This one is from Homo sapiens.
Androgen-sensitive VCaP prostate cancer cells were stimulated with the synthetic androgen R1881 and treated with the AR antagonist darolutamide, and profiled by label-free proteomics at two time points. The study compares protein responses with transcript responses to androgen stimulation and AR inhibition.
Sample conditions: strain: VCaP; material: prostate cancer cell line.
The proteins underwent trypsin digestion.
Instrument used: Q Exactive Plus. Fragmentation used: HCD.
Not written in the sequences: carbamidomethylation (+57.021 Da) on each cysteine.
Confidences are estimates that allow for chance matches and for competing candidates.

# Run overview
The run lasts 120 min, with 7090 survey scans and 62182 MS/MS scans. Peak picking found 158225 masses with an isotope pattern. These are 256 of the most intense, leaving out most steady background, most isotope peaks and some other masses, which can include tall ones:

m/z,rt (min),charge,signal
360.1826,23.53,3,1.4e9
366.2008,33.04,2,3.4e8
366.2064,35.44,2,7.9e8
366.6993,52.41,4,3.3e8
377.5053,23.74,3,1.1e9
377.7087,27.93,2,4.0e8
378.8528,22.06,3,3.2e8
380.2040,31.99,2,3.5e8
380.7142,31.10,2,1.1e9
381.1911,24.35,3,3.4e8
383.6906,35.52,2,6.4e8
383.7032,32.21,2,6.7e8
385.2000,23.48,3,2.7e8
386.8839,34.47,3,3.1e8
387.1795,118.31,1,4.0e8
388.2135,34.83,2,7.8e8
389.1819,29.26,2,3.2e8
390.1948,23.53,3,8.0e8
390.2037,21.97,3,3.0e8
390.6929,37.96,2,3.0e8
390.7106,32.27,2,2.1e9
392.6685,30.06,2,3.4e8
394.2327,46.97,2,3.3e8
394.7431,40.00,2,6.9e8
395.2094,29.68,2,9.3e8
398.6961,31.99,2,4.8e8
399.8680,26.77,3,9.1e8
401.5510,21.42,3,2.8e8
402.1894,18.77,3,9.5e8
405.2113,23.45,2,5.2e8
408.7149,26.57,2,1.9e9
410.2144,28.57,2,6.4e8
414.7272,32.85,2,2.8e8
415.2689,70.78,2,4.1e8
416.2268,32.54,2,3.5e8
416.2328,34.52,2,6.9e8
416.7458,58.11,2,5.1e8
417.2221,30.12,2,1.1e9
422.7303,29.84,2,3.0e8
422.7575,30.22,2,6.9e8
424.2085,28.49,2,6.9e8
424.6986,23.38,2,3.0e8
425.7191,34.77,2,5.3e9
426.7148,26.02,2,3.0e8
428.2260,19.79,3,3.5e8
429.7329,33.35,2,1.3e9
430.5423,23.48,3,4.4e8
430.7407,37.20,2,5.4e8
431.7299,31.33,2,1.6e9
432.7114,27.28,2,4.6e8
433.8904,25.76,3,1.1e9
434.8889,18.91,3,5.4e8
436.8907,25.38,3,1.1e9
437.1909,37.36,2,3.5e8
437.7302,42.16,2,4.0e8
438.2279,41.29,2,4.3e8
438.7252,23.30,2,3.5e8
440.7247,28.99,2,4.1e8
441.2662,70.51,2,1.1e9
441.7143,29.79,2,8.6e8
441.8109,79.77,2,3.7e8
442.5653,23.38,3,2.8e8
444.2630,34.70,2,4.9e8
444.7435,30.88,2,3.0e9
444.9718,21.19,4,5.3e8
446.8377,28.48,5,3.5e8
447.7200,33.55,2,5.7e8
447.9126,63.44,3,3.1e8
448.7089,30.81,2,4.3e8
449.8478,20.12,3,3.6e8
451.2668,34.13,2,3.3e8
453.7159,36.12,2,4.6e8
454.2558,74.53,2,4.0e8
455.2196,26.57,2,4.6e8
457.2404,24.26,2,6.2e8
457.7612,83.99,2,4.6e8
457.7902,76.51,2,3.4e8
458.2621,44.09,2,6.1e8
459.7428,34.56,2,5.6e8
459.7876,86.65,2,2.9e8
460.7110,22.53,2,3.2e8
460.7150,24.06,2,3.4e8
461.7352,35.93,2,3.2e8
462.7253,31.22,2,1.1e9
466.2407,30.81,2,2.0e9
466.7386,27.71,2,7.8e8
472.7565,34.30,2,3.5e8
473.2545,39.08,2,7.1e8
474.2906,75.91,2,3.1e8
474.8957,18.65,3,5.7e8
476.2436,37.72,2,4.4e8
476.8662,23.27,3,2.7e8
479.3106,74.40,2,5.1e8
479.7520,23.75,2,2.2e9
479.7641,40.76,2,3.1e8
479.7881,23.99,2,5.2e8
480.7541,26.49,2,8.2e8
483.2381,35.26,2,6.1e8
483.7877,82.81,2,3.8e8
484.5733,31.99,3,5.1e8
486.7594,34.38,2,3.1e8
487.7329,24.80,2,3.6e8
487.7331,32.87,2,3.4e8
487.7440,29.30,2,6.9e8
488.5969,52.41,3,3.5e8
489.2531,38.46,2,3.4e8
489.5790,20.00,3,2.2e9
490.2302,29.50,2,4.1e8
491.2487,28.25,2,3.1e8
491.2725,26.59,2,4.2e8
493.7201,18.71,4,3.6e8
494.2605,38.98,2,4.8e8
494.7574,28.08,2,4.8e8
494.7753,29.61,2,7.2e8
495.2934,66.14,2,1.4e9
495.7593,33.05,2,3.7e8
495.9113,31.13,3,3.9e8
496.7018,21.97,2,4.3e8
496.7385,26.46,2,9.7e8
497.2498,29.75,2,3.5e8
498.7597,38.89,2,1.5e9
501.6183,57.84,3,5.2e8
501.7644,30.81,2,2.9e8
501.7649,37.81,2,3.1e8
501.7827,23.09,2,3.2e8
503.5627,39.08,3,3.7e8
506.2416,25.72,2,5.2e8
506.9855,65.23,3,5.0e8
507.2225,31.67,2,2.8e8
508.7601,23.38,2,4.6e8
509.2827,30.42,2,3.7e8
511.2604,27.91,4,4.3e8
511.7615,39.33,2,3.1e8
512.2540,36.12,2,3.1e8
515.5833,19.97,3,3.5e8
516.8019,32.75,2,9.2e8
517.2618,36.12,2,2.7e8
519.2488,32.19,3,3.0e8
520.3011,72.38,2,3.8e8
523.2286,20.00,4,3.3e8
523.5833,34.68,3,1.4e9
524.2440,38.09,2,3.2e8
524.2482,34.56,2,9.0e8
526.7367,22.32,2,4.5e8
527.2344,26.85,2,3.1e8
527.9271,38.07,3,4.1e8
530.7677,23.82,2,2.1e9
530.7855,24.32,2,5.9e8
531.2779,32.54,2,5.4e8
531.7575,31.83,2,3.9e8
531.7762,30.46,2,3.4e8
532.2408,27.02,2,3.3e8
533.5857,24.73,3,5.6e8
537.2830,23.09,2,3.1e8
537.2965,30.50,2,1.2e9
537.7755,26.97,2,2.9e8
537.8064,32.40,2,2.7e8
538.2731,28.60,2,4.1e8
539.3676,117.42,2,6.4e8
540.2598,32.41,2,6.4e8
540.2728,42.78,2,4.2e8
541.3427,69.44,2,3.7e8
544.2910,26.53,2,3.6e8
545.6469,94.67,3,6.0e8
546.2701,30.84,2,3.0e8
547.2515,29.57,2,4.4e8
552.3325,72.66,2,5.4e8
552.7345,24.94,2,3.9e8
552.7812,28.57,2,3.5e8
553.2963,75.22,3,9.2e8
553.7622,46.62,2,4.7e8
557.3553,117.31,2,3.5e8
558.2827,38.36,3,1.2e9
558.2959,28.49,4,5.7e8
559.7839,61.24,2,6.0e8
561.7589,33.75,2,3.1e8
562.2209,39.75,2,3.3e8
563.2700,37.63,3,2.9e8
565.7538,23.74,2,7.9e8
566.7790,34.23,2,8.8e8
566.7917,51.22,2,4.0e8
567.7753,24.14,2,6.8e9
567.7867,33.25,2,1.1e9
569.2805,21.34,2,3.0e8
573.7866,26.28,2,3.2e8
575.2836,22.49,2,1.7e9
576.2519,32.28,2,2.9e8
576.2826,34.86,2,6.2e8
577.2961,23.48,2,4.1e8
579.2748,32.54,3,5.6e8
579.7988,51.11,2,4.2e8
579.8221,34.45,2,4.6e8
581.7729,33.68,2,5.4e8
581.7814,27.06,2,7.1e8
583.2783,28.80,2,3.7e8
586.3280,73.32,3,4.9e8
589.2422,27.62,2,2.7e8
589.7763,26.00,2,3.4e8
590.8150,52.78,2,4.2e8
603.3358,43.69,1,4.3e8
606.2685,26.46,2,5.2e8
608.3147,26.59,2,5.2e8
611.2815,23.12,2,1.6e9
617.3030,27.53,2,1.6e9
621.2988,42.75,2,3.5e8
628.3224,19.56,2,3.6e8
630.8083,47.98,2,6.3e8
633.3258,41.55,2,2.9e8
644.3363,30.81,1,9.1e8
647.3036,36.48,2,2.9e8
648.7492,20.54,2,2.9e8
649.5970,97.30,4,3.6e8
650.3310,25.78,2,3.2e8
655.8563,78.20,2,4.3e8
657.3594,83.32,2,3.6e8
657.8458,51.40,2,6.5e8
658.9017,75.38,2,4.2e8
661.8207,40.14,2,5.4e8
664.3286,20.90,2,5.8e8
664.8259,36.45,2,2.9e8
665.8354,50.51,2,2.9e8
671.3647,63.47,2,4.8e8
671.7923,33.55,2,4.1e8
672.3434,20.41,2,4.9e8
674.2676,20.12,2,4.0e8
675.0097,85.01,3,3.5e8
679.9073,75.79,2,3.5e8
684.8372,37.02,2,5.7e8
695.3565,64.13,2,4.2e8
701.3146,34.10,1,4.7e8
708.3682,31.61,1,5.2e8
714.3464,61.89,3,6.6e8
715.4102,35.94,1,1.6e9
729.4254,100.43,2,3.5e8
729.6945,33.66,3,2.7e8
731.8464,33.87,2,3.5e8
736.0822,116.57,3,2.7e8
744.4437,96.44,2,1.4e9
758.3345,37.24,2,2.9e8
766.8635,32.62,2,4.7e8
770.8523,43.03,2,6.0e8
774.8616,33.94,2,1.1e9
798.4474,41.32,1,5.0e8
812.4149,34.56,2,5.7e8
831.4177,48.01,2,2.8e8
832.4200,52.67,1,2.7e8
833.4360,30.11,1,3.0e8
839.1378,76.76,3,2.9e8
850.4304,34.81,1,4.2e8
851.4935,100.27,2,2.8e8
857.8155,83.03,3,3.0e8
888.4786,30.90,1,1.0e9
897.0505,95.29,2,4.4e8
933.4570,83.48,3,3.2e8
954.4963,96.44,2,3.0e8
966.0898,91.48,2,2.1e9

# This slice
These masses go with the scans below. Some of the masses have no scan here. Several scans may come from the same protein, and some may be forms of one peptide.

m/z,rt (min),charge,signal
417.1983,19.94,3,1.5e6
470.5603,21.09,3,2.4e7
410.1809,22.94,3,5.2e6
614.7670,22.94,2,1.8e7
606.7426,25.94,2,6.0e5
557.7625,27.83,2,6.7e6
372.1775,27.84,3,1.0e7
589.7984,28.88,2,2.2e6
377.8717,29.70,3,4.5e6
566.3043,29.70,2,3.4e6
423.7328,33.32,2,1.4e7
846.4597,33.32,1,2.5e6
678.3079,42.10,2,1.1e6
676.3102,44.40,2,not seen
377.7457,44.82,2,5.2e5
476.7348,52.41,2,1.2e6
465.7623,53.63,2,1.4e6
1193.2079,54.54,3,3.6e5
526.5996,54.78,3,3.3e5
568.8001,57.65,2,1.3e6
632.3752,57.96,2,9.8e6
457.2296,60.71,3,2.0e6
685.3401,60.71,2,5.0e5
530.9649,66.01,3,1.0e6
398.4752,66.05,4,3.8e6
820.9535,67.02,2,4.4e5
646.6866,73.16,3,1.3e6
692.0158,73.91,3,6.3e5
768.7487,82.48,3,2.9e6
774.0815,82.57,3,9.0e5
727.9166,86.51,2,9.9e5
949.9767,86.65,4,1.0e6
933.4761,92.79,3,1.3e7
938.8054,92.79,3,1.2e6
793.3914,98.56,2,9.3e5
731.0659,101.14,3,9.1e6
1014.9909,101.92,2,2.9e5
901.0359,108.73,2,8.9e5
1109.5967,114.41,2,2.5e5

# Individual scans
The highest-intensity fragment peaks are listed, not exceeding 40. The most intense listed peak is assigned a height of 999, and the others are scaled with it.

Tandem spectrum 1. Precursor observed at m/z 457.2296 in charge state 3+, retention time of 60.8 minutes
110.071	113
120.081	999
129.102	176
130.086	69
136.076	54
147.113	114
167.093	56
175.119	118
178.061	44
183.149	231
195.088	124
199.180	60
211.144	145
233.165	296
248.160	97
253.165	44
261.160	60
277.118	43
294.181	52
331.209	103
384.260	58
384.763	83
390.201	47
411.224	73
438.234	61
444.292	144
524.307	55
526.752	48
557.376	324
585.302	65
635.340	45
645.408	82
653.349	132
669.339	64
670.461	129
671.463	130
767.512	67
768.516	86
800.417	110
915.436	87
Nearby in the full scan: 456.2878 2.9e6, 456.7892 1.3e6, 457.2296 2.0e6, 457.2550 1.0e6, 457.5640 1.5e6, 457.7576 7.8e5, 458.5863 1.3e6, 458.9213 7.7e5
Ions assigned: 147.113 y1; 294.181 y2; 438.234 y4; 585.302 y5; 915.436 y8; 526.752 y9²⁺; 261.160 b2; 129.102 y1-H2O; 130.086 y1-NH3; 233.165 a2; 167.093 GH-CO internal; 195.088 GH internal; 110.071 imm(H); 120.081 imm(F)
Shortlist:
1. FLGHAQMFGSFK - 99%
From: Phosphatidylinositol 4-phosphate 3-kinase C2 domain-containing subunit alpha (PIK3C2A, O00443)

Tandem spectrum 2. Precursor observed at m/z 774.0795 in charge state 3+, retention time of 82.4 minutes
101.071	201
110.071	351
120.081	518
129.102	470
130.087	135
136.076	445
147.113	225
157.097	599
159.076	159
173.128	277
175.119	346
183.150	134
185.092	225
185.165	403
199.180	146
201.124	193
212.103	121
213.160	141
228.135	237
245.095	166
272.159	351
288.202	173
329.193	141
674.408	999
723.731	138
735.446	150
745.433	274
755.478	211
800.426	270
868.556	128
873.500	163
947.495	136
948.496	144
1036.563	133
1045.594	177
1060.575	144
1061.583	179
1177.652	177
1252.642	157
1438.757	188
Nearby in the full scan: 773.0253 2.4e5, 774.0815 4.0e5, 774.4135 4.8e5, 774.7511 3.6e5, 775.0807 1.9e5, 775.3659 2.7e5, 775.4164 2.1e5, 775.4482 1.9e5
Ions assigned: 175.119 y1; 745.433 y7; 873.500 y8; 1252.642 y12; 1438.757 y14; 185.092 b2; 157.097 a2; 101.071 imm(Q); 110.071 imm(H); 120.081 imm(F)
Shortlist:
1. SPPM[Oxidation]INLISVGGQHQGVFGLPR - 75%
2. something unlisted - 25%
From: Palmitoyl-protein thioesterase 1 (PPT1, P50897), if the peptide is right

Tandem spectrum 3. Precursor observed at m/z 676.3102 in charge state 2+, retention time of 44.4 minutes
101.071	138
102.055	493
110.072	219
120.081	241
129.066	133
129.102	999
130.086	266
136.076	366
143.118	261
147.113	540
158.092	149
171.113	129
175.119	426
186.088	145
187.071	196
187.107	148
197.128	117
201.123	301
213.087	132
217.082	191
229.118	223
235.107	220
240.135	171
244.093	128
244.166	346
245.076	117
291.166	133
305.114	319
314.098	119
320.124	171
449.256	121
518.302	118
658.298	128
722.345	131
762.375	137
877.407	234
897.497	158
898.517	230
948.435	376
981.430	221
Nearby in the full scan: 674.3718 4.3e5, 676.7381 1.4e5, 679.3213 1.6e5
Ions assigned: 175.119 y1; 518.302 y4; 762.375 y6; 877.407 y7; 948.435 y8; 305.114 b2; 158.092 y1-NH3; 101.071 imm(Q); 102.055 imm(E); 120.081 imm(F)
Shortlist:
1. [Formyl]-FEVADEDKQSR - 85%
2. something unlisted - 15%
From: Transmembrane protein 134 (TMEM134, Q9H6X4)

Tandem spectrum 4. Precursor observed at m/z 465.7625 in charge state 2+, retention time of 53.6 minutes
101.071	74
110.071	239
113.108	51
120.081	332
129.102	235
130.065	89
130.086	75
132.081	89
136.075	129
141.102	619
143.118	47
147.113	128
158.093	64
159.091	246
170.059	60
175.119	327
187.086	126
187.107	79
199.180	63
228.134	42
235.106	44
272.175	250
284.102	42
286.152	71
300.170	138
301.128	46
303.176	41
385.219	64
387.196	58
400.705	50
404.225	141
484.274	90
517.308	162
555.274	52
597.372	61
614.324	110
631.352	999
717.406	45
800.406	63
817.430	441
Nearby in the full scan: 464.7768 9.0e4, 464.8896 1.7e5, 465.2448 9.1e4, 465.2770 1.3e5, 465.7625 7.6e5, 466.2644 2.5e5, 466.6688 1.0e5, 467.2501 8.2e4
Ions assigned: 175.119 y1; 303.176 y2; 404.225 y3; 517.308 y4; 631.352 y5; 817.430 y6; 300.170 b2; 158.093 y1-NH3; 286.152 y2-NH3; 387.196 y3-NH3; 614.324 y5-NH3; 800.406 y6-NH3; 400.705 y6-NH3²⁺; 272.175 a2; 228.134 NL internal; 301.128 WN internal; 101.071 imm(Q); 159.091 imm(W)
Shortlist:
1. IWNLTQR - 99%
From: DDB1- and CUL4-associated factor 13 (DCAF13, Q9NV06)

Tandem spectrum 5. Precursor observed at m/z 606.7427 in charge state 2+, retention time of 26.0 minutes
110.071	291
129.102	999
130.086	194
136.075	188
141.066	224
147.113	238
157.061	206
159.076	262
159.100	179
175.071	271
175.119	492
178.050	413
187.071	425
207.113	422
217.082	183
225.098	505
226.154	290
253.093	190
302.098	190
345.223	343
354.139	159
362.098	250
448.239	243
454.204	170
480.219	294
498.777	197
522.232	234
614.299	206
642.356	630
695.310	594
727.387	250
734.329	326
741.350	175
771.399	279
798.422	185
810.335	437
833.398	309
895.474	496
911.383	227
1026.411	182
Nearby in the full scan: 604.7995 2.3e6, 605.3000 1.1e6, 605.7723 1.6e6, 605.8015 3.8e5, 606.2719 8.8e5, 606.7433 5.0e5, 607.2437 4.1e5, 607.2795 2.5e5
Ions assigned: 175.119 y1; 480.219 y3; 695.310 y5; 810.335 y6; 911.383 y7; 1026.411 y8; 187.071 b2; 302.098 b3; 159.076 a2
Shortlist:
1. ADDTDSQSW[Dioxidation]R - 85%
2. something unlisted - 15%
From: Isoform 8 of Filamin-B (FLNB, O75369-8)

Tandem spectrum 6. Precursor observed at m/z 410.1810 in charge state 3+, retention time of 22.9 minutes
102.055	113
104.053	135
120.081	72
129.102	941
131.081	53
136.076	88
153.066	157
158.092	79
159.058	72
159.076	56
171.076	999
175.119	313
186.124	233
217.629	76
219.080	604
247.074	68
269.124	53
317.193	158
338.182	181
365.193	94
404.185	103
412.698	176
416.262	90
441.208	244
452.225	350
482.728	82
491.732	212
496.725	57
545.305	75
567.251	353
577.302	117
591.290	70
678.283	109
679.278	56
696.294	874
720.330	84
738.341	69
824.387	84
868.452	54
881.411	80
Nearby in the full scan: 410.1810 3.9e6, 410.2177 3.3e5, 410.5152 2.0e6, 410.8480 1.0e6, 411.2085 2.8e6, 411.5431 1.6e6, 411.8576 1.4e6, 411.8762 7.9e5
Ions assigned: 175.119 y1; 338.182 y2; 452.225 y3; 567.251 y4; 696.294 y5; 824.387 y6; 412.698 y6²⁺; 881.411 y7; 441.208 y7²⁺; 491.732 y8²⁺; 247.074 b2; 158.092 y1-NH3; 678.283 y5-H2O; 404.185 y6-NH3²⁺; 482.728 y8-H2O²⁺; 219.080 a2; 131.081 TG-CO internal; 159.076 TG internal; 186.124 GK internal; 102.055 imm(E); 104.053 imm(M); 136.076 imm(Y)
Shortlist:
1. DMTGKEDNYR - 99%
From: Coatomer subunit gamma-1 (COPG1, Q9Y678)

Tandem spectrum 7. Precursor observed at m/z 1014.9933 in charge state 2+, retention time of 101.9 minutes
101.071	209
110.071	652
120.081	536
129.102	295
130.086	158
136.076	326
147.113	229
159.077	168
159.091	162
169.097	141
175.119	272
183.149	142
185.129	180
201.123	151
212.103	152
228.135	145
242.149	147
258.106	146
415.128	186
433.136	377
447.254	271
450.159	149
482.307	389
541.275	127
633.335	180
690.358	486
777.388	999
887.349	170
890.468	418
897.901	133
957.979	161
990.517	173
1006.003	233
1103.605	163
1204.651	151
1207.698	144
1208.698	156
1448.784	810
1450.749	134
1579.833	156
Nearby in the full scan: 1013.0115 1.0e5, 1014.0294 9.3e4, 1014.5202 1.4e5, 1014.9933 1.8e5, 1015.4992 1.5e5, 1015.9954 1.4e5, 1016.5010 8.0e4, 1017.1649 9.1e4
Ions assigned: 175.119 y1; 990.517 y8; 1103.605 y9; 1204.651 y10; 1448.784 y12; 1579.833 y13; 450.159 b4; 433.136 b4-NH3; 101.071 a1; 1006.003 precursor-H2O²⁺; 120.081 imm(F)
Shortlist:
1. QSSM[Oxidation]MPFTLEELIMLSR - 90%
From: Ubiquitin-protein ligase E3C (UBE3C, Q15386)

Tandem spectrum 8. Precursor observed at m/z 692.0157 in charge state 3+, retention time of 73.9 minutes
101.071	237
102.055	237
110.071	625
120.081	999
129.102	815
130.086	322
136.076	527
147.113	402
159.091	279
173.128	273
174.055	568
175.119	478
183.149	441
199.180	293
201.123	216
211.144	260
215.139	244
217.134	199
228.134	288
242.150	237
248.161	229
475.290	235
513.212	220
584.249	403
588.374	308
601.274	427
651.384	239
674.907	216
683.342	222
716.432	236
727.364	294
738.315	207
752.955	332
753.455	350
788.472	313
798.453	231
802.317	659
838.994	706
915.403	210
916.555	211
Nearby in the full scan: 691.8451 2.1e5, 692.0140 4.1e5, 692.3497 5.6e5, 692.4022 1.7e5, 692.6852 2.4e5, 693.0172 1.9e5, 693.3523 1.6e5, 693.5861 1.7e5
Ions assigned: 147.113 y1; 248.161 y2; 475.290 y4; 588.374 y5; 716.432 y6; 916.555 y8; 513.212 b4; 584.249 b5; 802.317 b6; 915.403 b7; 129.102 y1-H2O; 130.086 y1-NH3; 101.071 imm(Q); 102.055 imm(E); 110.071 imm(H); 159.091 imm(W)
Shortlist:
1. HDM[Oxidation]LAW[Dioxidation]INESLQLNLTK - 90%
From: Microtubule-associated protein RP/EB family member 1 (MAPRE1, Q15691)

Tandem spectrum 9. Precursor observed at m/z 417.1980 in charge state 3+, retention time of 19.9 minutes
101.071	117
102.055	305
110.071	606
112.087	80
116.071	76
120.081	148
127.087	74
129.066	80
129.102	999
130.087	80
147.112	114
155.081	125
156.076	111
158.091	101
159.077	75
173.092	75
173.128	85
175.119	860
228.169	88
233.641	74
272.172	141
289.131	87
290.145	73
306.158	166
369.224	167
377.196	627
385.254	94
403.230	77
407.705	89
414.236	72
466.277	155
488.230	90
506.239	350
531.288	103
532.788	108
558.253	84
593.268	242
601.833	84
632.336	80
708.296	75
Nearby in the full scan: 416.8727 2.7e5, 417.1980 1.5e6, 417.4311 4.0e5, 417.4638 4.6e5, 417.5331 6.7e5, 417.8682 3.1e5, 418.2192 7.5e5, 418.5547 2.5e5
Ions assigned: 175.119 y1; 306.158 y2; 377.196 y3; 506.239 y4; 593.268 y5; 708.296 y6; 228.169 b2; 414.236 b4; 158.091 y1-NH3; 289.131 y2-NH3; 488.230 y4-H2O; 101.071 imm(Q); 102.055 imm(E); 112.087 imm(R-NH3)
Shortlist:
1. VKADQDSEAMR - 98%
From: Talin-2 (TLN2, Q9Y4G6)

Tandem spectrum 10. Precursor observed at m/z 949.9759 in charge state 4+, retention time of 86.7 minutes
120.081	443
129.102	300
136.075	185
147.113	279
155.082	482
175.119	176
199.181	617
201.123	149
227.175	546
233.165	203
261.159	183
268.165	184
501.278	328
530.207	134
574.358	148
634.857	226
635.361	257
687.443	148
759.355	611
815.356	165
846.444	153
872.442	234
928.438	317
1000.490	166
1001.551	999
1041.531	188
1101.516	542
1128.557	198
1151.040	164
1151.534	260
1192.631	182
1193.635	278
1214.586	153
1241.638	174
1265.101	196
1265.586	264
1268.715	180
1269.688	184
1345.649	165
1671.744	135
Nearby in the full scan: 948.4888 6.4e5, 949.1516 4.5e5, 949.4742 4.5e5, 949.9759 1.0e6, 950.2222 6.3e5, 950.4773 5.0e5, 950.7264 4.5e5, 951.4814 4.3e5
Ions assigned: 147.113 y1; 1001.551 y9; 501.278 y9²⁺; 1268.715 y12; 634.857 y12²⁺; 261.159 b2; 1345.649 b11; 1151.040 b20²⁺; 1265.101 b22²⁺; 129.102 y1-H2O; 233.165 a2; 268.165 PGL internal; 530.207 PSTED internal; 120.081 imm(F); 635.361 y12²⁺ 13C; 1151.534 b20²⁺ 13C
Shortlist:
1. FLELGKEEDFHPELESLDGDLDPGLPSTEDVILK - 60%
2. something unlisted - 40%
From: ARF GTPase-activating protein GIT1 (GIT1, Q9Y2X7), if the peptide is right

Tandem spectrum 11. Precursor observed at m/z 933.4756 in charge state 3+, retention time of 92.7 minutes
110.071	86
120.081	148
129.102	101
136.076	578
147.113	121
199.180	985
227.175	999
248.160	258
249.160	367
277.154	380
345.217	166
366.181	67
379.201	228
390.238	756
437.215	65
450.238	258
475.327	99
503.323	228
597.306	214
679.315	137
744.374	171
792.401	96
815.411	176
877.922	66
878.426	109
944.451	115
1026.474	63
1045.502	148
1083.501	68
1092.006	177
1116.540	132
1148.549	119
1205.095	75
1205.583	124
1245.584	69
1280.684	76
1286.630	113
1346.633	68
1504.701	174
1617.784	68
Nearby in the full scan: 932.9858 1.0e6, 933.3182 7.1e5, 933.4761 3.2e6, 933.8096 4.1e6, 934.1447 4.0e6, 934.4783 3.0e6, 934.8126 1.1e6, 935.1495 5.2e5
Ions assigned: 147.113 y1; 248.160 y2; 379.201 y3; 450.238 y4; 597.306 y5; 744.374 y6; 815.411 y7; 944.451 y8; 1045.502 y9; 1116.540 y10; 1245.584 y11; 1346.633 y12; 1504.701 y14; 1617.784 y15; 877.922 y16²⁺; 1092.006 y20²⁺; 1148.549 y21²⁺; 1205.095 y22²⁺; 1286.630 y23²⁺; 227.175 b2; 390.238 b3; 503.323 b4; 129.102 y1-H2O; 1026.474 y19-NH3²⁺; 1083.501 y20-NH3²⁺; 199.180 a2; 475.327 a4; 249.160 LY-CO internal; 277.154 LY internal; 366.181 AFF internal; 437.215 GEHL internal; 110.071 imm(H); 120.081 imm(F); 136.076 imm(Y); 878.426 y16²⁺ 13C
Shortlist:
1. ILYLINQGEHLGTTEATEAFFAMTK - 99%
From: Coatomer subunit gamma-1 (COPG1, Q9Y678)

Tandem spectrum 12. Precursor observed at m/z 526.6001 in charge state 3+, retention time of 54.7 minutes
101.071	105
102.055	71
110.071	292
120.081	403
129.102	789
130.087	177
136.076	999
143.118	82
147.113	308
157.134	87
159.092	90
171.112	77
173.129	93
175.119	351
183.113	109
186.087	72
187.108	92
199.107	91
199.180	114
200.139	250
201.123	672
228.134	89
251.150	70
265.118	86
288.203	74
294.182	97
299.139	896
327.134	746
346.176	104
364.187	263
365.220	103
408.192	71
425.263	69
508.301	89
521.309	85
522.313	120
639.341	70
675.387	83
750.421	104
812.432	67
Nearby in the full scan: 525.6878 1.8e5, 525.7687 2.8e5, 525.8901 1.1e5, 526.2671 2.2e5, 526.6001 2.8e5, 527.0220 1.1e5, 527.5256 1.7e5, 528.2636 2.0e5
Ions assigned: 175.119 y1; 675.387 y6; 812.432 y7; 228.134 b2; 346.176 y3-NH3; 200.139 a2; 101.071 imm(Q); 110.071 imm(H); 136.076 imm(Y)
Shortlist:
1. NLLNM[Oxidation]YHQALSTR as its M+1 isotope - 20%
2. NLLN[Deamidated]M[Oxidation]YHQALSTR - 5%
3. something unlisted - 75%
A deamidated peptide is hard to tell from a heavier isotope of the unmodified one.
From: Exocyst complex component 3 (EXOC3, O60645), if the peptide is right

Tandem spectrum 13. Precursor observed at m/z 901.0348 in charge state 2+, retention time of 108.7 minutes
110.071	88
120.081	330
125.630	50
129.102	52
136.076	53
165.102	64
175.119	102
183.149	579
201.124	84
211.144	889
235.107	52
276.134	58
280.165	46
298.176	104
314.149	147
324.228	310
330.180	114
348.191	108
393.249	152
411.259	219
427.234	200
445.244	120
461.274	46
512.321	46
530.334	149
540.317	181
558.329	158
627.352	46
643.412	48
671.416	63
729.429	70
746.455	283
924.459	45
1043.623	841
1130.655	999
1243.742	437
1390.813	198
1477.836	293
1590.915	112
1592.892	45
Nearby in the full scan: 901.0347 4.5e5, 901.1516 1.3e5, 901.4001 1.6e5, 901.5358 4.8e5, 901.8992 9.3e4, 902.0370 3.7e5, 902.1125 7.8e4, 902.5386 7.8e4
Ions assigned: 175.119 y1; 746.455 y6; 1043.623 y9; 1130.655 y10; 1243.742 y11; 1390.813 y12; 1477.836 y13; 1590.915 y14; 211.144 b2; 324.228 b3; 411.259 b4; 558.329 b5; 671.416 b6; 729.429 y6-NH3; 393.249 b4-H2O; 540.317 b5-H2O; 183.149 a2; 530.334 a5; 201.124 LS internal; 235.107 SF internal; 280.165 ISP-H2O internal; 298.176 ISP internal; 330.180 LSF-H2O internal; 348.191 LSF internal; 445.244 FISP internal; 461.274 LLSF internal; 120.081 imm(F)
Shortlist:
1. PLLSFISPSIPITFLR - 99%
From: Importin subunit alpha-3 (KPNA4, O00629) (or a close relative)

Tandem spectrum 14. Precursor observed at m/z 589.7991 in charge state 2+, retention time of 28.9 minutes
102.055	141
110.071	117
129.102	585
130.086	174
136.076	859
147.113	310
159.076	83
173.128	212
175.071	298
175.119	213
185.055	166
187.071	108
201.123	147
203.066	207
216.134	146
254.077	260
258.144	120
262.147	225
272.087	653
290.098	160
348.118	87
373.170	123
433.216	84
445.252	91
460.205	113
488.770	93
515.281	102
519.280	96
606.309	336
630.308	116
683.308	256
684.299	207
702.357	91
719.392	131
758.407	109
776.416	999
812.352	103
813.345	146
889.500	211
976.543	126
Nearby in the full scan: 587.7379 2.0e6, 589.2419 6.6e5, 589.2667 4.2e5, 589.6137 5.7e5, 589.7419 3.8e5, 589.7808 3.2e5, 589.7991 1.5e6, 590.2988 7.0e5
Ions assigned: 147.113 y1; 519.280 y4; 606.309 y5; 719.392 y6; 776.416 y7; 889.500 y8; 445.252 y8²⁺; 976.543 y9; 488.770 y9²⁺; 203.066 b2; 290.098 b3; 460.205 b5; 129.102 y1-H2O; 130.086 y1-NH3; 373.170 y3-H2O; 758.407 y7-H2O; 185.055 b2-H2O; 272.087 b3-H2O; 175.071 a2; 173.128 SL-CO internal; 201.123 SL internal; 216.134 SK internal; 258.144 KE internal; 102.055 imm(E)
Shortlist:
1. DSSLGLSKEDK - 99%
From: Phosphatidylinositol 4-phosphate 3-kinase C2 domain-containing subunit alpha (PIK3C2A, O00443)

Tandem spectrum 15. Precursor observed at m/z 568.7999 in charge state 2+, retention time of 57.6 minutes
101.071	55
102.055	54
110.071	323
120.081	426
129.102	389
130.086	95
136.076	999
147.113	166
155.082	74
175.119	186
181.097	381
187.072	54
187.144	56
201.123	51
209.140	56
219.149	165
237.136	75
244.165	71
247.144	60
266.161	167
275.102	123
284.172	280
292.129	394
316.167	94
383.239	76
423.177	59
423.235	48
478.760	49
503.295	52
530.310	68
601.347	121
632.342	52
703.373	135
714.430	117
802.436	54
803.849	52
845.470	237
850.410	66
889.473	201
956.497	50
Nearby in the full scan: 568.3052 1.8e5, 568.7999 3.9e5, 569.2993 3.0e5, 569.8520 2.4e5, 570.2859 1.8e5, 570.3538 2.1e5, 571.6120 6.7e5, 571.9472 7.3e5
Ions assigned: 147.113 y1; 284.172 y2; 383.239 y3; 530.310 y4; 601.347 y5; 714.430 y6; 845.470 y7; 423.235 y7²⁺; 292.129 b2; 129.102 y1-H2O; 130.086 y1-NH3; 266.161 y2-H2O; 956.497 y8-NH3; 478.760 y8-NH3²⁺; 275.102 b2-NH3; 209.140 VH-CO internal; 219.149 FV-CO internal; 237.136 VH internal; 247.144 FV internal; 316.167 MLA internal; 101.071 imm(Q); 110.071 imm(H); 120.081 imm(F); 136.076 imm(Y)
Shortlist:
1. YQMLAFVHK - 99%
From: ARF GTPase-activating protein GIT1 (GIT1, Q9Y2X7)

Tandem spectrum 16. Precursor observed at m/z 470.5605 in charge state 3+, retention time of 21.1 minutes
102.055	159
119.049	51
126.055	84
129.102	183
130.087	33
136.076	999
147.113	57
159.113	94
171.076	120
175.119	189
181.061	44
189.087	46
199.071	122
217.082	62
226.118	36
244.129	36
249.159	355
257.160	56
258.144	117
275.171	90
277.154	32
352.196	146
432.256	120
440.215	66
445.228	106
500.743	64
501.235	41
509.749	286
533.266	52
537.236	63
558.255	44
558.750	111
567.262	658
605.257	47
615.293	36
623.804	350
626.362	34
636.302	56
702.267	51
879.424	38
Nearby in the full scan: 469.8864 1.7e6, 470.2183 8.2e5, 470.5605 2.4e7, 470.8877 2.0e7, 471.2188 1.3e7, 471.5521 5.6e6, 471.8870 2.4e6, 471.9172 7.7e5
Ions assigned: 175.119 y1; 432.256 y3; 352.196 y5²⁺; 445.228 y7²⁺; 509.749 y8²⁺; 567.262 y9²⁺; 623.804 y10²⁺; 277.154 b2; 500.743 y8-H2O²⁺; 501.235 y8-NH3²⁺; 558.255 y9-H2O²⁺; 558.750 y9-NH3²⁺; 615.293 y10-NH3²⁺; 249.159 a2; 244.129 DK internal; 258.144 KE internal; 102.055 imm(E); 136.076 imm(Y)
Shortlist:
1. YLDEADRDKER - 99%
From: High mobility group protein 20A (HMG20A, Q9NP66)

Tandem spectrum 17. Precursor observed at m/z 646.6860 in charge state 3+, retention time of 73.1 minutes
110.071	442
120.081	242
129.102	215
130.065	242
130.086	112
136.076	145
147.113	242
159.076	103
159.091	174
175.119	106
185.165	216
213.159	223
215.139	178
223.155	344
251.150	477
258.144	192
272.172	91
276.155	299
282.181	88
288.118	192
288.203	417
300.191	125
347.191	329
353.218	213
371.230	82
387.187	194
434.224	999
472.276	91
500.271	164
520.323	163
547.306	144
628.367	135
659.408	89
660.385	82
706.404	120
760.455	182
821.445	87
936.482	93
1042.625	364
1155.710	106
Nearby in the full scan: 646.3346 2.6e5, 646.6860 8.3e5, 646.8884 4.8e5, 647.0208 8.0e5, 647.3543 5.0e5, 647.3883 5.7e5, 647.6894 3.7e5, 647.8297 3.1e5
Ions assigned: 147.113 y1; 659.408 y6; 760.455 y7; 251.150 b2; 520.323 b5; 706.404 b6; 129.102 y1-H2O; 130.086 y1-NH3; 223.155 a2; 288.118 TAD internal; 110.071 imm(H); 159.091 imm(W)
Shortlist:
1. HLVGLWTADNATATNLLK - 90%
From: DnaJ homolog subfamily C member 13 (DNAJC13, O75165)

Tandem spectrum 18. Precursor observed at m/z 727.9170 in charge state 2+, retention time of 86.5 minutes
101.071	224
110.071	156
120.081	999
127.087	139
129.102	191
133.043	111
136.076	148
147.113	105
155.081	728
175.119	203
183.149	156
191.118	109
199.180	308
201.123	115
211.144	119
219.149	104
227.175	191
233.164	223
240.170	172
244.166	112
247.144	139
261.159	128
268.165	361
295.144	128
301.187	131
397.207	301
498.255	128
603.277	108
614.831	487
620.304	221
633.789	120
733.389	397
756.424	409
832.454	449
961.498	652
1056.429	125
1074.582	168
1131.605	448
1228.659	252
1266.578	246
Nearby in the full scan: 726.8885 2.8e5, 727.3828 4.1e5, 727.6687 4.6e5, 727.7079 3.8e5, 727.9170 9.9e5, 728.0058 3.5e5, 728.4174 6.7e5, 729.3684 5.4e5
Ions assigned: 147.113 y1; 244.166 y2; 301.187 y3; 620.304 y5; 733.389 y6; 832.454 y7; 961.498 y8; 1074.582 y9; 1131.605 y10; 1228.659 y11; 614.831 y11²⁺; 227.175 b2; 129.102 y1-H2O; 603.277 y5-NH3; 199.180 a2; 127.087 PG-CO internal; 155.081 PG internal; 183.149 LP-CO internal; 211.144 LP internal; 268.165 LPG internal; 397.207 PGIE internal
Shortlist:
1. LLPGIEVLW[Dioxidation]TGPK - 85%
2. something unlisted - 15%
From: Protein O-GlcNAcase (OGA, O60502)

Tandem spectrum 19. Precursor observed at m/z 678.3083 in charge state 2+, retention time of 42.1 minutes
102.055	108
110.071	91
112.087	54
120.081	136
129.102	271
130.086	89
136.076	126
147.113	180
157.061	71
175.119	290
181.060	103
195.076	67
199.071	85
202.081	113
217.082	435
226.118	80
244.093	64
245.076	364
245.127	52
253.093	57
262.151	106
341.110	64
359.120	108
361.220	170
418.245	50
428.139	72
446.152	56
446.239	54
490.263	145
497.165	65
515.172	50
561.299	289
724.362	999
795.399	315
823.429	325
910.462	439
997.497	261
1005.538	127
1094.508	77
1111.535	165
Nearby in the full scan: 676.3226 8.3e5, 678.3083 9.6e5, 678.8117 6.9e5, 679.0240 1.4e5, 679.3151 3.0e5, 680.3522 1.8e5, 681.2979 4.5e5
Ions assigned: 175.119 y1; 262.151 y2; 361.220 y3; 490.263 y4; 561.299 y5; 724.362 y6; 823.429 y7; 910.462 y8; 997.497 y9; 1111.535 y10; 245.076 b2; 359.120 b3; 446.152 b4; 245.127 y2-NH3; 1094.508 y10-NH3; 341.110 b3-H2O; 428.139 b4-H2O; 515.172 b5-H2O; 217.082 a2; 202.081 NS internal; 244.093 EN internal; 102.055 imm(E); 112.087 imm(R-NH3); 136.076 imm(Y)
Shortlist:
1. DENSSVYAEVSR - 99%
From: Tubulin--tyrosine ligase (TTL, Q8NG68)

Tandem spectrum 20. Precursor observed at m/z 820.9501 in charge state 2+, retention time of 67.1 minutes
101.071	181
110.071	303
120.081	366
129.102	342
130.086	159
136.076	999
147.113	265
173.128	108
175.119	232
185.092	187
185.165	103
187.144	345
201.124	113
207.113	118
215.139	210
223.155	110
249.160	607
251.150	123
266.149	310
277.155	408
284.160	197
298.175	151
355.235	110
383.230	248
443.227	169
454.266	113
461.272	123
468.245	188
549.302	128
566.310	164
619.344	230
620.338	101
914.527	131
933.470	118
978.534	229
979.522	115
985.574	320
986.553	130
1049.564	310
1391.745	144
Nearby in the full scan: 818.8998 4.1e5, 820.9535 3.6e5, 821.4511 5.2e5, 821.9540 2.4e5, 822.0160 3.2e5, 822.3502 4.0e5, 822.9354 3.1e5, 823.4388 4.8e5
Ions assigned: 147.113 y1; 461.272 y4; 978.534 y9; 1049.564 y10; 277.155 b2; 129.102 y1-H2O; 130.086 y1-NH3; 914.527 y9-CH4SO; 985.574 y10-CH4SO; 249.160 a2; 101.071 imm(Q); 136.076 imm(Y)
Shortlist:
1. YITTIAGVM[Oxidation]TLSQVK - 90%
From: Tumor necrosis factor receptor superfamily member 6 (FAS, P25445)

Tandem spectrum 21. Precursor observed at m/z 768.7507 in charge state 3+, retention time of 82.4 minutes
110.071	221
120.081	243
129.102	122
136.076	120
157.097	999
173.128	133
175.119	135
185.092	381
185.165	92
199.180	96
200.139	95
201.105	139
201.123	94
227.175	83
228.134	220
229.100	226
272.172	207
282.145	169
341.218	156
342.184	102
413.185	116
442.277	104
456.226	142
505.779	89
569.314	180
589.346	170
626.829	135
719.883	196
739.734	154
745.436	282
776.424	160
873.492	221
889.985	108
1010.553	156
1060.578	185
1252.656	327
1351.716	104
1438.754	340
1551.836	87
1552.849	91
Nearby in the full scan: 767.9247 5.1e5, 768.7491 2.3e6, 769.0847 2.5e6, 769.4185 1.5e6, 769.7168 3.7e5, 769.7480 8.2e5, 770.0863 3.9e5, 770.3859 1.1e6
Ions assigned: 175.119 y1; 272.172 y2; 442.277 y4; 589.346 y5; 745.436 y7; 873.492 y8; 1010.553 y9; 505.779 y9²⁺; 1252.656 y12; 626.829 y12²⁺; 1351.716 y13; 1438.754 y14; 719.883 y14²⁺; 1551.836 y15; 776.424 y15²⁺; 889.985 y17²⁺; 1060.578 y20²⁺; 739.734 y21³⁺; 185.092 b2; 282.145 b3; 413.185 b4; 157.097 a2; 173.128 IS-CO internal; 199.180 LI-CO internal; 200.139 IN-CO internal; 201.105 PM-CO internal; 201.123 IS internal; 227.175 LI internal; 228.134 IN internal; 229.100 PM internal; 341.218 INL internal; 342.184 PMI internal; 456.226 PMIN internal; 569.314 PMINL internal; 110.071 imm(H); 120.081 imm(F); 1552.849 y15 13C
Shortlist:
1. SPPMINLISVGGQHQGVFGLPR - 99%
From: Palmitoyl-protein thioesterase 1 (PPT1, P50897)

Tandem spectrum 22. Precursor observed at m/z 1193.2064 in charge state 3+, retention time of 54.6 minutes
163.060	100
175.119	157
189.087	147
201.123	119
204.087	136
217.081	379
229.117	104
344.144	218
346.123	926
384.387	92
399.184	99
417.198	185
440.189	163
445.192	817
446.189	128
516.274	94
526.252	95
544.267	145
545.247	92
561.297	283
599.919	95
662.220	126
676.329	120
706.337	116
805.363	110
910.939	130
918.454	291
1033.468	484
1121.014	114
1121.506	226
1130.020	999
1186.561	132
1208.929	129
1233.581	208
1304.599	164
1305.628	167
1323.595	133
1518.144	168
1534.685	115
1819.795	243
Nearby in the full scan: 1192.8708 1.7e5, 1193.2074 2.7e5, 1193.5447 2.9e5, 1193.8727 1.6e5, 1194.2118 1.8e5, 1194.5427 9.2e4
Ions assigned: 175.119 y1; 561.297 y4; 676.329 y5; 805.363 y6; 918.454 y7; 1033.468 y8; 1233.581 y10; 1130.020 y21²⁺; 1186.561 y22²⁺; 217.081 b2; 346.123 b3; 445.192 b4; 544.267 b5; 1121.014 y21-H2O²⁺; 1121.506 y21-NH3²⁺; 526.252 b5-H2O; 189.087 a2; 417.198 a4; 201.123 TV internal; 229.117 EV internal; 344.144 DEV internal; 440.189 PGGNN internal
Shortlist:
1. TDEVVSDQTDDIPGGNNPSTTEATVDLEDEKER as its M+1 isotope - 90%
From: Zinc finger protein 280D (ZNF280D, Q6N043)

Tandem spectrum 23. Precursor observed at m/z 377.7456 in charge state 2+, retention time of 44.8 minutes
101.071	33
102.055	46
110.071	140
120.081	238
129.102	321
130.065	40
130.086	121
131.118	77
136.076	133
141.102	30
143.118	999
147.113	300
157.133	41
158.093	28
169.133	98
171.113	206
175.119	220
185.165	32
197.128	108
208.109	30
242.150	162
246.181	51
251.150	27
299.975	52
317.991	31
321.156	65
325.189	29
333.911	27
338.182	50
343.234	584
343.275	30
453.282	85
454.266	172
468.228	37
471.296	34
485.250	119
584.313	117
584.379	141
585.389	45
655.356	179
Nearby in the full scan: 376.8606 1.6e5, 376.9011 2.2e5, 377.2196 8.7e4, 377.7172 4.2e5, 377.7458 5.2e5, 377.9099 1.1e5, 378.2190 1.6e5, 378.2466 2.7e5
Ions assigned: 147.113 y1; 246.181 y2; 343.234 y3; 471.296 y4; 584.379 y5; 171.113 b2; 129.102 y1-H2O; 130.086 y1-NH3; 453.282 y4-H2O; 454.266 y4-NH3; 143.118 a2; 169.133 PV-CO internal; 197.128 PV internal; 242.150 LQ internal; 325.189 QPV internal; 101.071 imm(Q)
Shortlist:
1. GLLQPVK - 99%
From: Nucleolar protein 6 (NOL6, Q9H6R4)

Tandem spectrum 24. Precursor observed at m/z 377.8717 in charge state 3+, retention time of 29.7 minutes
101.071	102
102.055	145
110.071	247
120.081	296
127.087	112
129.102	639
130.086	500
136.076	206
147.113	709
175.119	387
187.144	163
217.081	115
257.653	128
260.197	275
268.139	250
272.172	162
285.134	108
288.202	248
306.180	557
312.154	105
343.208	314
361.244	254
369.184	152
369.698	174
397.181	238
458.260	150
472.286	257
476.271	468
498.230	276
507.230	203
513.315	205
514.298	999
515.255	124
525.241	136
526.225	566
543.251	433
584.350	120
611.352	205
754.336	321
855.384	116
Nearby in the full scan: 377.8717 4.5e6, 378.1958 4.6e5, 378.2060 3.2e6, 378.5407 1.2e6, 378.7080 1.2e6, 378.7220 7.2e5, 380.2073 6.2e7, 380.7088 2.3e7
Ions assigned: 147.113 y1; 260.197 y2; 361.244 y3; 476.271 y4; 543.251 b4; 129.102 y1-H2O; 130.086 y1-NH3; 458.260 y4-H2O; 268.139 b2-NH3; 397.181 b3-NH3; 525.241 b4-H2O; 526.225 b4-NH3; 754.336 b6-NH3; 855.384 b7-NH3; 101.071 a1; 515.255 a4; 217.081 DT internal; 102.055 imm(E)
Shortlist:
1. QREEIDTLK - 99%
From: Protein phosphatase 1 regulatory subunit 21 (PPP1R21, Q6ZMI0)

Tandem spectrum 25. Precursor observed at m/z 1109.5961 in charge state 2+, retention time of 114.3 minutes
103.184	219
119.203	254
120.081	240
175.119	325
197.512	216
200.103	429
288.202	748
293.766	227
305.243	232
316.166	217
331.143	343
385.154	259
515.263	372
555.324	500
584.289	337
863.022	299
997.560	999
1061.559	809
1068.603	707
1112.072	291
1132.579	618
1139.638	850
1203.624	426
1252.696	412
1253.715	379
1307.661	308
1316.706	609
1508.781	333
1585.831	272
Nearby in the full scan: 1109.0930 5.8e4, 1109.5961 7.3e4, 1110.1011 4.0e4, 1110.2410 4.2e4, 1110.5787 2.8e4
Ions assigned: 175.119 y1; 288.202 y2; 1061.559 y9; 1203.624 y11; 1316.706 y12; 200.103 b2; 331.143 b3; 515.263 b5; 997.560 y9-CH4SO; 1068.603 y10-CH4SO; 1139.638 y11-CH4SO; 385.154 b4-NH3; 316.166 MAL internal
Shortlist:
1. AQMALWTVLAAPLLM[Oxidation]STDLR as its M+1 isotope - 90%
From: Alpha-N-acetylgalactosaminidase (NAGA, P17050)

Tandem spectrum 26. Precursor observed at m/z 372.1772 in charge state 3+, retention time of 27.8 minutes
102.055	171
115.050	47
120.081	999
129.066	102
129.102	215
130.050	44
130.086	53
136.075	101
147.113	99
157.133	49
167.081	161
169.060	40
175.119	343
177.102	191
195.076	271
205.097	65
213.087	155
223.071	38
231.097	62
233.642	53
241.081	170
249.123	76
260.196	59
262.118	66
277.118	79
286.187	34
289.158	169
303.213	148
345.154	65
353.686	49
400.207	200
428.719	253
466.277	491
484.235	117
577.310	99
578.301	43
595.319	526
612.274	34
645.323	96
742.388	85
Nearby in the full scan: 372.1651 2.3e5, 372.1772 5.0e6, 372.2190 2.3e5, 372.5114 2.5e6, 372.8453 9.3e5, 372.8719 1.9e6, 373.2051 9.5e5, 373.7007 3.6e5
Ions assigned: 175.119 y1; 303.213 y2; 466.277 y3; 233.642 y3²⁺; 595.319 y4; 742.388 y5; 400.207 y6²⁺; 428.719 y7²⁺; 286.187 y2-NH3; 577.310 y4-H2O; 289.158 y4-H2O²⁺; 484.235 y8-H2O²⁺; 241.081 b2-H2O; 102.055 a1; 231.097 a2; 115.050 GG internal; 177.102 GF-CO internal; 205.097 GF internal; 249.123 FE-CO internal; 262.118 GGF internal; 277.118 FE internal; 120.081 imm(F); 136.075 imm(Y)
Shortlist:
1. EEGGFEYKR - 99%
From: Coatomer subunit gamma-1 (COPG1, Q9Y678)

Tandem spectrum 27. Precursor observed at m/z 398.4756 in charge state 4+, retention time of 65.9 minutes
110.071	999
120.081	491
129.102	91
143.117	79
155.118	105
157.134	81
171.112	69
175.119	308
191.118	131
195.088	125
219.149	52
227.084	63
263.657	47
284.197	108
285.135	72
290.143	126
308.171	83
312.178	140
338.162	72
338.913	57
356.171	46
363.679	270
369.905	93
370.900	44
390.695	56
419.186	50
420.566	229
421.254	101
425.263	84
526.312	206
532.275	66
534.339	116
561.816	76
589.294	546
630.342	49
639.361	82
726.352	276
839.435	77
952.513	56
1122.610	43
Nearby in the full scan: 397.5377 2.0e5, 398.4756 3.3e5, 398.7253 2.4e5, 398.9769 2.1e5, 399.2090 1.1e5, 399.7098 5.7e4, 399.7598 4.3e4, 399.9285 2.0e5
Ions assigned: 175.119 y1; 290.143 y2; 419.186 y3; 532.275 y4; 589.294 y5; 726.352 y6; 363.679 y6²⁺; 839.435 y7; 952.513 y8; 561.816 y10²⁺; 630.342 y11²⁺; 420.566 y11³⁺; 639.361 b6; 157.134 a2; 143.117 GI-CO internal; 171.112 GI internal; 195.088 HG internal; 284.197 GIL internal; 285.135 FH internal; 308.171 HGI internal; 356.171 AFH internal; 421.254 HGIL internal; 110.071 imm(H); 120.081 imm(F)
Shortlist:
1. LAFHGILLHGLEDR - 99%
From: Selenocysteine-specific elongation factor (EEFSEC, P57772)

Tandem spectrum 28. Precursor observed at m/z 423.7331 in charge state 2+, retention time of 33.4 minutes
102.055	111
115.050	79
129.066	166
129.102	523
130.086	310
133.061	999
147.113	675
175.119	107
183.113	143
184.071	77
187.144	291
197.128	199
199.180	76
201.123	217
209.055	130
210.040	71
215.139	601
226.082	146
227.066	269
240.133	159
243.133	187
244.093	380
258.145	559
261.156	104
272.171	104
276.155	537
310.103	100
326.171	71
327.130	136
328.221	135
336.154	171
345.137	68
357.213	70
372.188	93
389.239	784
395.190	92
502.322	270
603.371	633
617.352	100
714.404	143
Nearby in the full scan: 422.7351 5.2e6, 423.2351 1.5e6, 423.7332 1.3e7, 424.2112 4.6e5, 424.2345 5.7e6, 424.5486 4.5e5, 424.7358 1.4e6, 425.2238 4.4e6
Ions assigned: 147.113 y1; 276.155 y2; 389.239 y3; 502.322 y4; 603.371 y5; 244.093 b2; 345.137 b3; 129.102 y1-H2O; 130.086 y1-NH3; 258.145 y2-H2O; 714.404 y6-NH3; 357.213 y6-H2O²⁺; 226.082 b2-H2O; 227.066 b2-NH3; 327.130 b3-H2O; 187.144 TI-CO internal; 197.128 TI-H2O internal; 215.139 TI internal; 243.133 LE internal; 328.221 TIL internal; 102.055 imm(E)
Shortlist:
1. DQTILEK - 99%
From: Protein FAM76B (FAM76B, Q5HYJ3)

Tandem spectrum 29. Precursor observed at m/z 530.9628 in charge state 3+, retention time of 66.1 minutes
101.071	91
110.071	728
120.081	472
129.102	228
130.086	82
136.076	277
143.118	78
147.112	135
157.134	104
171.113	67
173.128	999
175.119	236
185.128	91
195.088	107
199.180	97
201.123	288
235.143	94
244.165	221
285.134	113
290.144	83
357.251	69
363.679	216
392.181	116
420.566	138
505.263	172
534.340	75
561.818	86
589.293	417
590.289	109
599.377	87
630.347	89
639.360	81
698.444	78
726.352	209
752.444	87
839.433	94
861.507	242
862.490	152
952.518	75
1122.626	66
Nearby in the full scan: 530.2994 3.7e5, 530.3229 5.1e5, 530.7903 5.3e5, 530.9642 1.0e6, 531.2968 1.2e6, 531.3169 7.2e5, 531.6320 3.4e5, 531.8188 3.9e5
The same neutral mass as scan 27, in a different charge state and at about the same time. Recurring here: scan 27's y5, y6, y6²⁺, y7, y8, y10²⁺, y11²⁺ and y11³⁺.
Ions assigned: 175.119 y1; 290.144 y2; 589.293 y5; 726.352 y6; 363.679 y6²⁺; 839.433 y7; 952.518 y8; 1122.626 y10; 561.818 y10²⁺; 630.347 y11²⁺; 420.566 y11³⁺; 185.128 b2; 639.360 b6; 752.444 b7; 157.134 a2; 143.118 GI-CO internal; 171.113 GI internal; 195.088 HG internal; 285.134 FH internal; 110.071 imm(H); 120.081 imm(F)
Shortlist:
1. LAFHGILLHGLEDR - 99%
From: Selenocysteine-specific elongation factor (EEFSEC, P57772)

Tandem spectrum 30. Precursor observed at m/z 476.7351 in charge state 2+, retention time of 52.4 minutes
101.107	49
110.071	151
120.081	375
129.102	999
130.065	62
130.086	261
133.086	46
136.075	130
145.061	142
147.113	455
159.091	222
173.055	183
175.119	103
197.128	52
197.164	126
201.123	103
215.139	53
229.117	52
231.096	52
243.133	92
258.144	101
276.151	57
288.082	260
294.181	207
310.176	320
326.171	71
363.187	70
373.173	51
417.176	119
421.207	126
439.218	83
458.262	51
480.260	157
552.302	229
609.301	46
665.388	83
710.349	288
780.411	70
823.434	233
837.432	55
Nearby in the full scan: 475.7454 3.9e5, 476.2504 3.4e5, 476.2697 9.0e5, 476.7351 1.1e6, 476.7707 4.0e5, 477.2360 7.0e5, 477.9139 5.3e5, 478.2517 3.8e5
Ions assigned: 147.113 y1; 310.176 y2; 439.218 y3; 552.302 y4; 665.388 y5; 780.411 y6; 837.432 y7; 173.055 b2; 288.082 b3; 129.102 y1-H2O; 130.086 y1-NH3; 421.207 y3-H2O; 145.061 a2; 101.107 imm(K); 136.075 imm(Y)
Shortlist:
1. N[Deamidated]GDILEYK - 99%
From: Talin-2 (TLN2, Q9Y4G6)

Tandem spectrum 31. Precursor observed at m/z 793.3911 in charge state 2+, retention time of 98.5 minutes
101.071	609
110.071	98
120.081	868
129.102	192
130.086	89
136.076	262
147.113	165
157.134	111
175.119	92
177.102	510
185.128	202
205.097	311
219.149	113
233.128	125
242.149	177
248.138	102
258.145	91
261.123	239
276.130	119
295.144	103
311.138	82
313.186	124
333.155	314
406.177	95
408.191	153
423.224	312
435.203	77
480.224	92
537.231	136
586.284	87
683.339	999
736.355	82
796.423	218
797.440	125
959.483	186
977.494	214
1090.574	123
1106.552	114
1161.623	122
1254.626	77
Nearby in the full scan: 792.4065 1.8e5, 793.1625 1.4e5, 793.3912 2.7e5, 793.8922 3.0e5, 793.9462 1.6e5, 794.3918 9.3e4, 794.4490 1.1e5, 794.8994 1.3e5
Ions assigned: 147.113 y1; 423.224 y3; 586.284 y4; 683.339 y5; 796.423 y6; 959.483 y7; 1106.552 y8; 205.097 b2; 333.155 b3; 480.224 b4; 129.102 y1-H2O; 130.086 y1-NH3; 258.145 y2-H2O; 177.102 a2; 233.128 PY-CO internal; 261.123 PY internal; 295.144 FF internal; 311.138 FY internal; 408.191 PYF internal; 537.231 PYFE internal; 101.071 imm(Q); 120.081 imm(F); 136.076 imm(Y)
Shortlist:
1. GFQFFYLPYFEK - 99%
From: Transmembrane protein 134 (TMEM134, Q9H6X4)

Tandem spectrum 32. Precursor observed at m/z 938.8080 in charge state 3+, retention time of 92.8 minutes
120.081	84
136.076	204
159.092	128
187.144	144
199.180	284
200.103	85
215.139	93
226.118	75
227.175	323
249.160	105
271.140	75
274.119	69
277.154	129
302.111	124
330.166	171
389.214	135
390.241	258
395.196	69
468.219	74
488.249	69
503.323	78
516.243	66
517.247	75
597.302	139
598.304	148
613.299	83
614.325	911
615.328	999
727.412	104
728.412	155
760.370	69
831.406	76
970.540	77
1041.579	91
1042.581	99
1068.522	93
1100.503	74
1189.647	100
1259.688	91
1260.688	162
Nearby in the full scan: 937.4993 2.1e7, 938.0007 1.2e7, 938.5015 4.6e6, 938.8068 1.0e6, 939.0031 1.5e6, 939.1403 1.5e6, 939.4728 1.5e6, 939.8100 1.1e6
Against scan 11, this peptide measures about 16.00 Da heavier. Shared peaks include scan 11's b2, b3 and b4. Shifted by that mass: that scan's y3 to 395.196, y5 to 613.299, y6 to 760.370, y7 to 831.406.
Ions assigned: 395.196 y3; 613.299 y5; 760.370 y6; 831.406 y7; 227.175 b2; 390.241 b3; 503.323 b4; 199.180 a2; 120.081 imm(F); 136.076 imm(Y)
Shortlist:
1. ILYLINQGEHLGTTEATEAFFAM[Oxidation]TK - 90%
From: Coatomer subunit gamma-1 (COPG1, Q9Y678)

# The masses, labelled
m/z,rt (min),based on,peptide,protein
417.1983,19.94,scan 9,VKADQDSEAMR,TLN2
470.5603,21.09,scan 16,YLDEADRDKER,HMG20A
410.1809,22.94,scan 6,DMTGKEDNYR,COPG1
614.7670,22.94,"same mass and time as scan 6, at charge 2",DMTGKEDNYR,COPG1
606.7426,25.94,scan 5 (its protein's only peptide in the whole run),ADDTDSQSW[Dioxidation]R,FLNB (rests on one peptide)
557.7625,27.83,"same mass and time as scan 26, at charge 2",EEGGFEYKR,COPG1
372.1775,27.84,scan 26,EEGGFEYKR,COPG1
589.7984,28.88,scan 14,DSSLGLSKEDK,PIK3C2A
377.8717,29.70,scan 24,QREEIDTLK,PPP1R21
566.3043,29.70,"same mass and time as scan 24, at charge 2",QREEIDTLK,PPP1R21
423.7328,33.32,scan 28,DQTILEK,FAM76B
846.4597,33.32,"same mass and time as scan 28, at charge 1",DQTILEK,FAM76B
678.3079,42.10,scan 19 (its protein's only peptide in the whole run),DENSSVYAEVSR,TTL (rests on one peptide)
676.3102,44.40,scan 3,[Formyl]-FEVADEDKQSR,TMEM134
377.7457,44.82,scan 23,GLLQPVK,NOL6
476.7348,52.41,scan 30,N[Deamidated]GDILEYK,TLN2
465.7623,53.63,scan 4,IWNLTQR,DCAF13
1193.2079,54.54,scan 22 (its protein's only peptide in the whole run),TDEVVSDQTDDIPGGNNPSTTEATVDLEDEKER as its M+1 isotope,ZNF280D (rests on one peptide)
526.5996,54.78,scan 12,NLLNM[Oxidation]YHQALSTR as its M+1 isotope (only a guess),"EXOC3, if the peptide is right"
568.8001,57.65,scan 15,YQMLAFVHK,GIT1
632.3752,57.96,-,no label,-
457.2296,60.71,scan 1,FLGHAQMFGSFK,PIK3C2A
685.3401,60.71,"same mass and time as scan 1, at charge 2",FLGHAQMFGSFK,PIK3C2A
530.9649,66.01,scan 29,LAFHGILLHGLEDR,EEFSEC
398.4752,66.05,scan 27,LAFHGILLHGLEDR,EEFSEC
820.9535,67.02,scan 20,YITTIAGVM[Oxidation]TLSQVK,FAS
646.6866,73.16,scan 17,HLVGLWTADNATATNLLK,DNAJC13
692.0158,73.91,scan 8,HDM[Oxidation]LAW[Dioxidation]INESLQLNLTK,MAPRE1
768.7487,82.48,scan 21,SPPMINLISVGGQHQGVFGLPR,PPT1
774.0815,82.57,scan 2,SPPM[Oxidation]INLISVGGQHQGVFGLPR (uncertain),"PPT1, if the peptide is right"
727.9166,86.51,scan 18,LLPGIEVLW[Dioxidation]TGPK,OGA
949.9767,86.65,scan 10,FLELGKEEDFHPELESLDGDLDPGLPSTEDVILK (uncertain),"GIT1, if the peptide is right"
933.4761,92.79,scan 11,ILYLINQGEHLGTTEATEAFFAMTK,COPG1
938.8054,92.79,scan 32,ILYLINQGEHLGTTEATEAFFAM[Oxidation]TK,COPG1
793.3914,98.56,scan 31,GFQFFYLPYFEK,TMEM134
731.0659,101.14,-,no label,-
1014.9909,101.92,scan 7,QSSM[Oxidation]MPFTLEELIMLSR,UBE3C
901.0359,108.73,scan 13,PLLSFISPSIPITFLR,KPNA4 (or a close relative)
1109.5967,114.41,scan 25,AQMALWTVLAAPLLM[Oxidation]STDLR as its M+1 isotope,NAGA

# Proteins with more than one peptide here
- Scans 1 and 14: 2 peptides of Phosphatidylinositol 4-phosphate 3-kinase C2 domain-containing subunit alpha (PIK3C2A, O00443). These scans cover residues 882-892 and 1272-1283 of its 1686 residues.
- Scans 3 and 31: 2 peptides of Transmembrane protein 134 (TMEM134, Q9H6X4). These scans cover residues 44-54 and 184-195 of its 195 residues.
- Scans 6, 11, 26 and 32: 3 peptides of Coatomer subunit gamma-1 (COPG1, Q9Y678). These scans cover residues 51-75, 112-121 and 407-415 of its 874 residues.
- Scans 9 and 30: 2 peptides of Talin-2 (TLN2, Q9Y4G6). These scans cover residues 77-84 and 2445-2455 of its 2542 residues.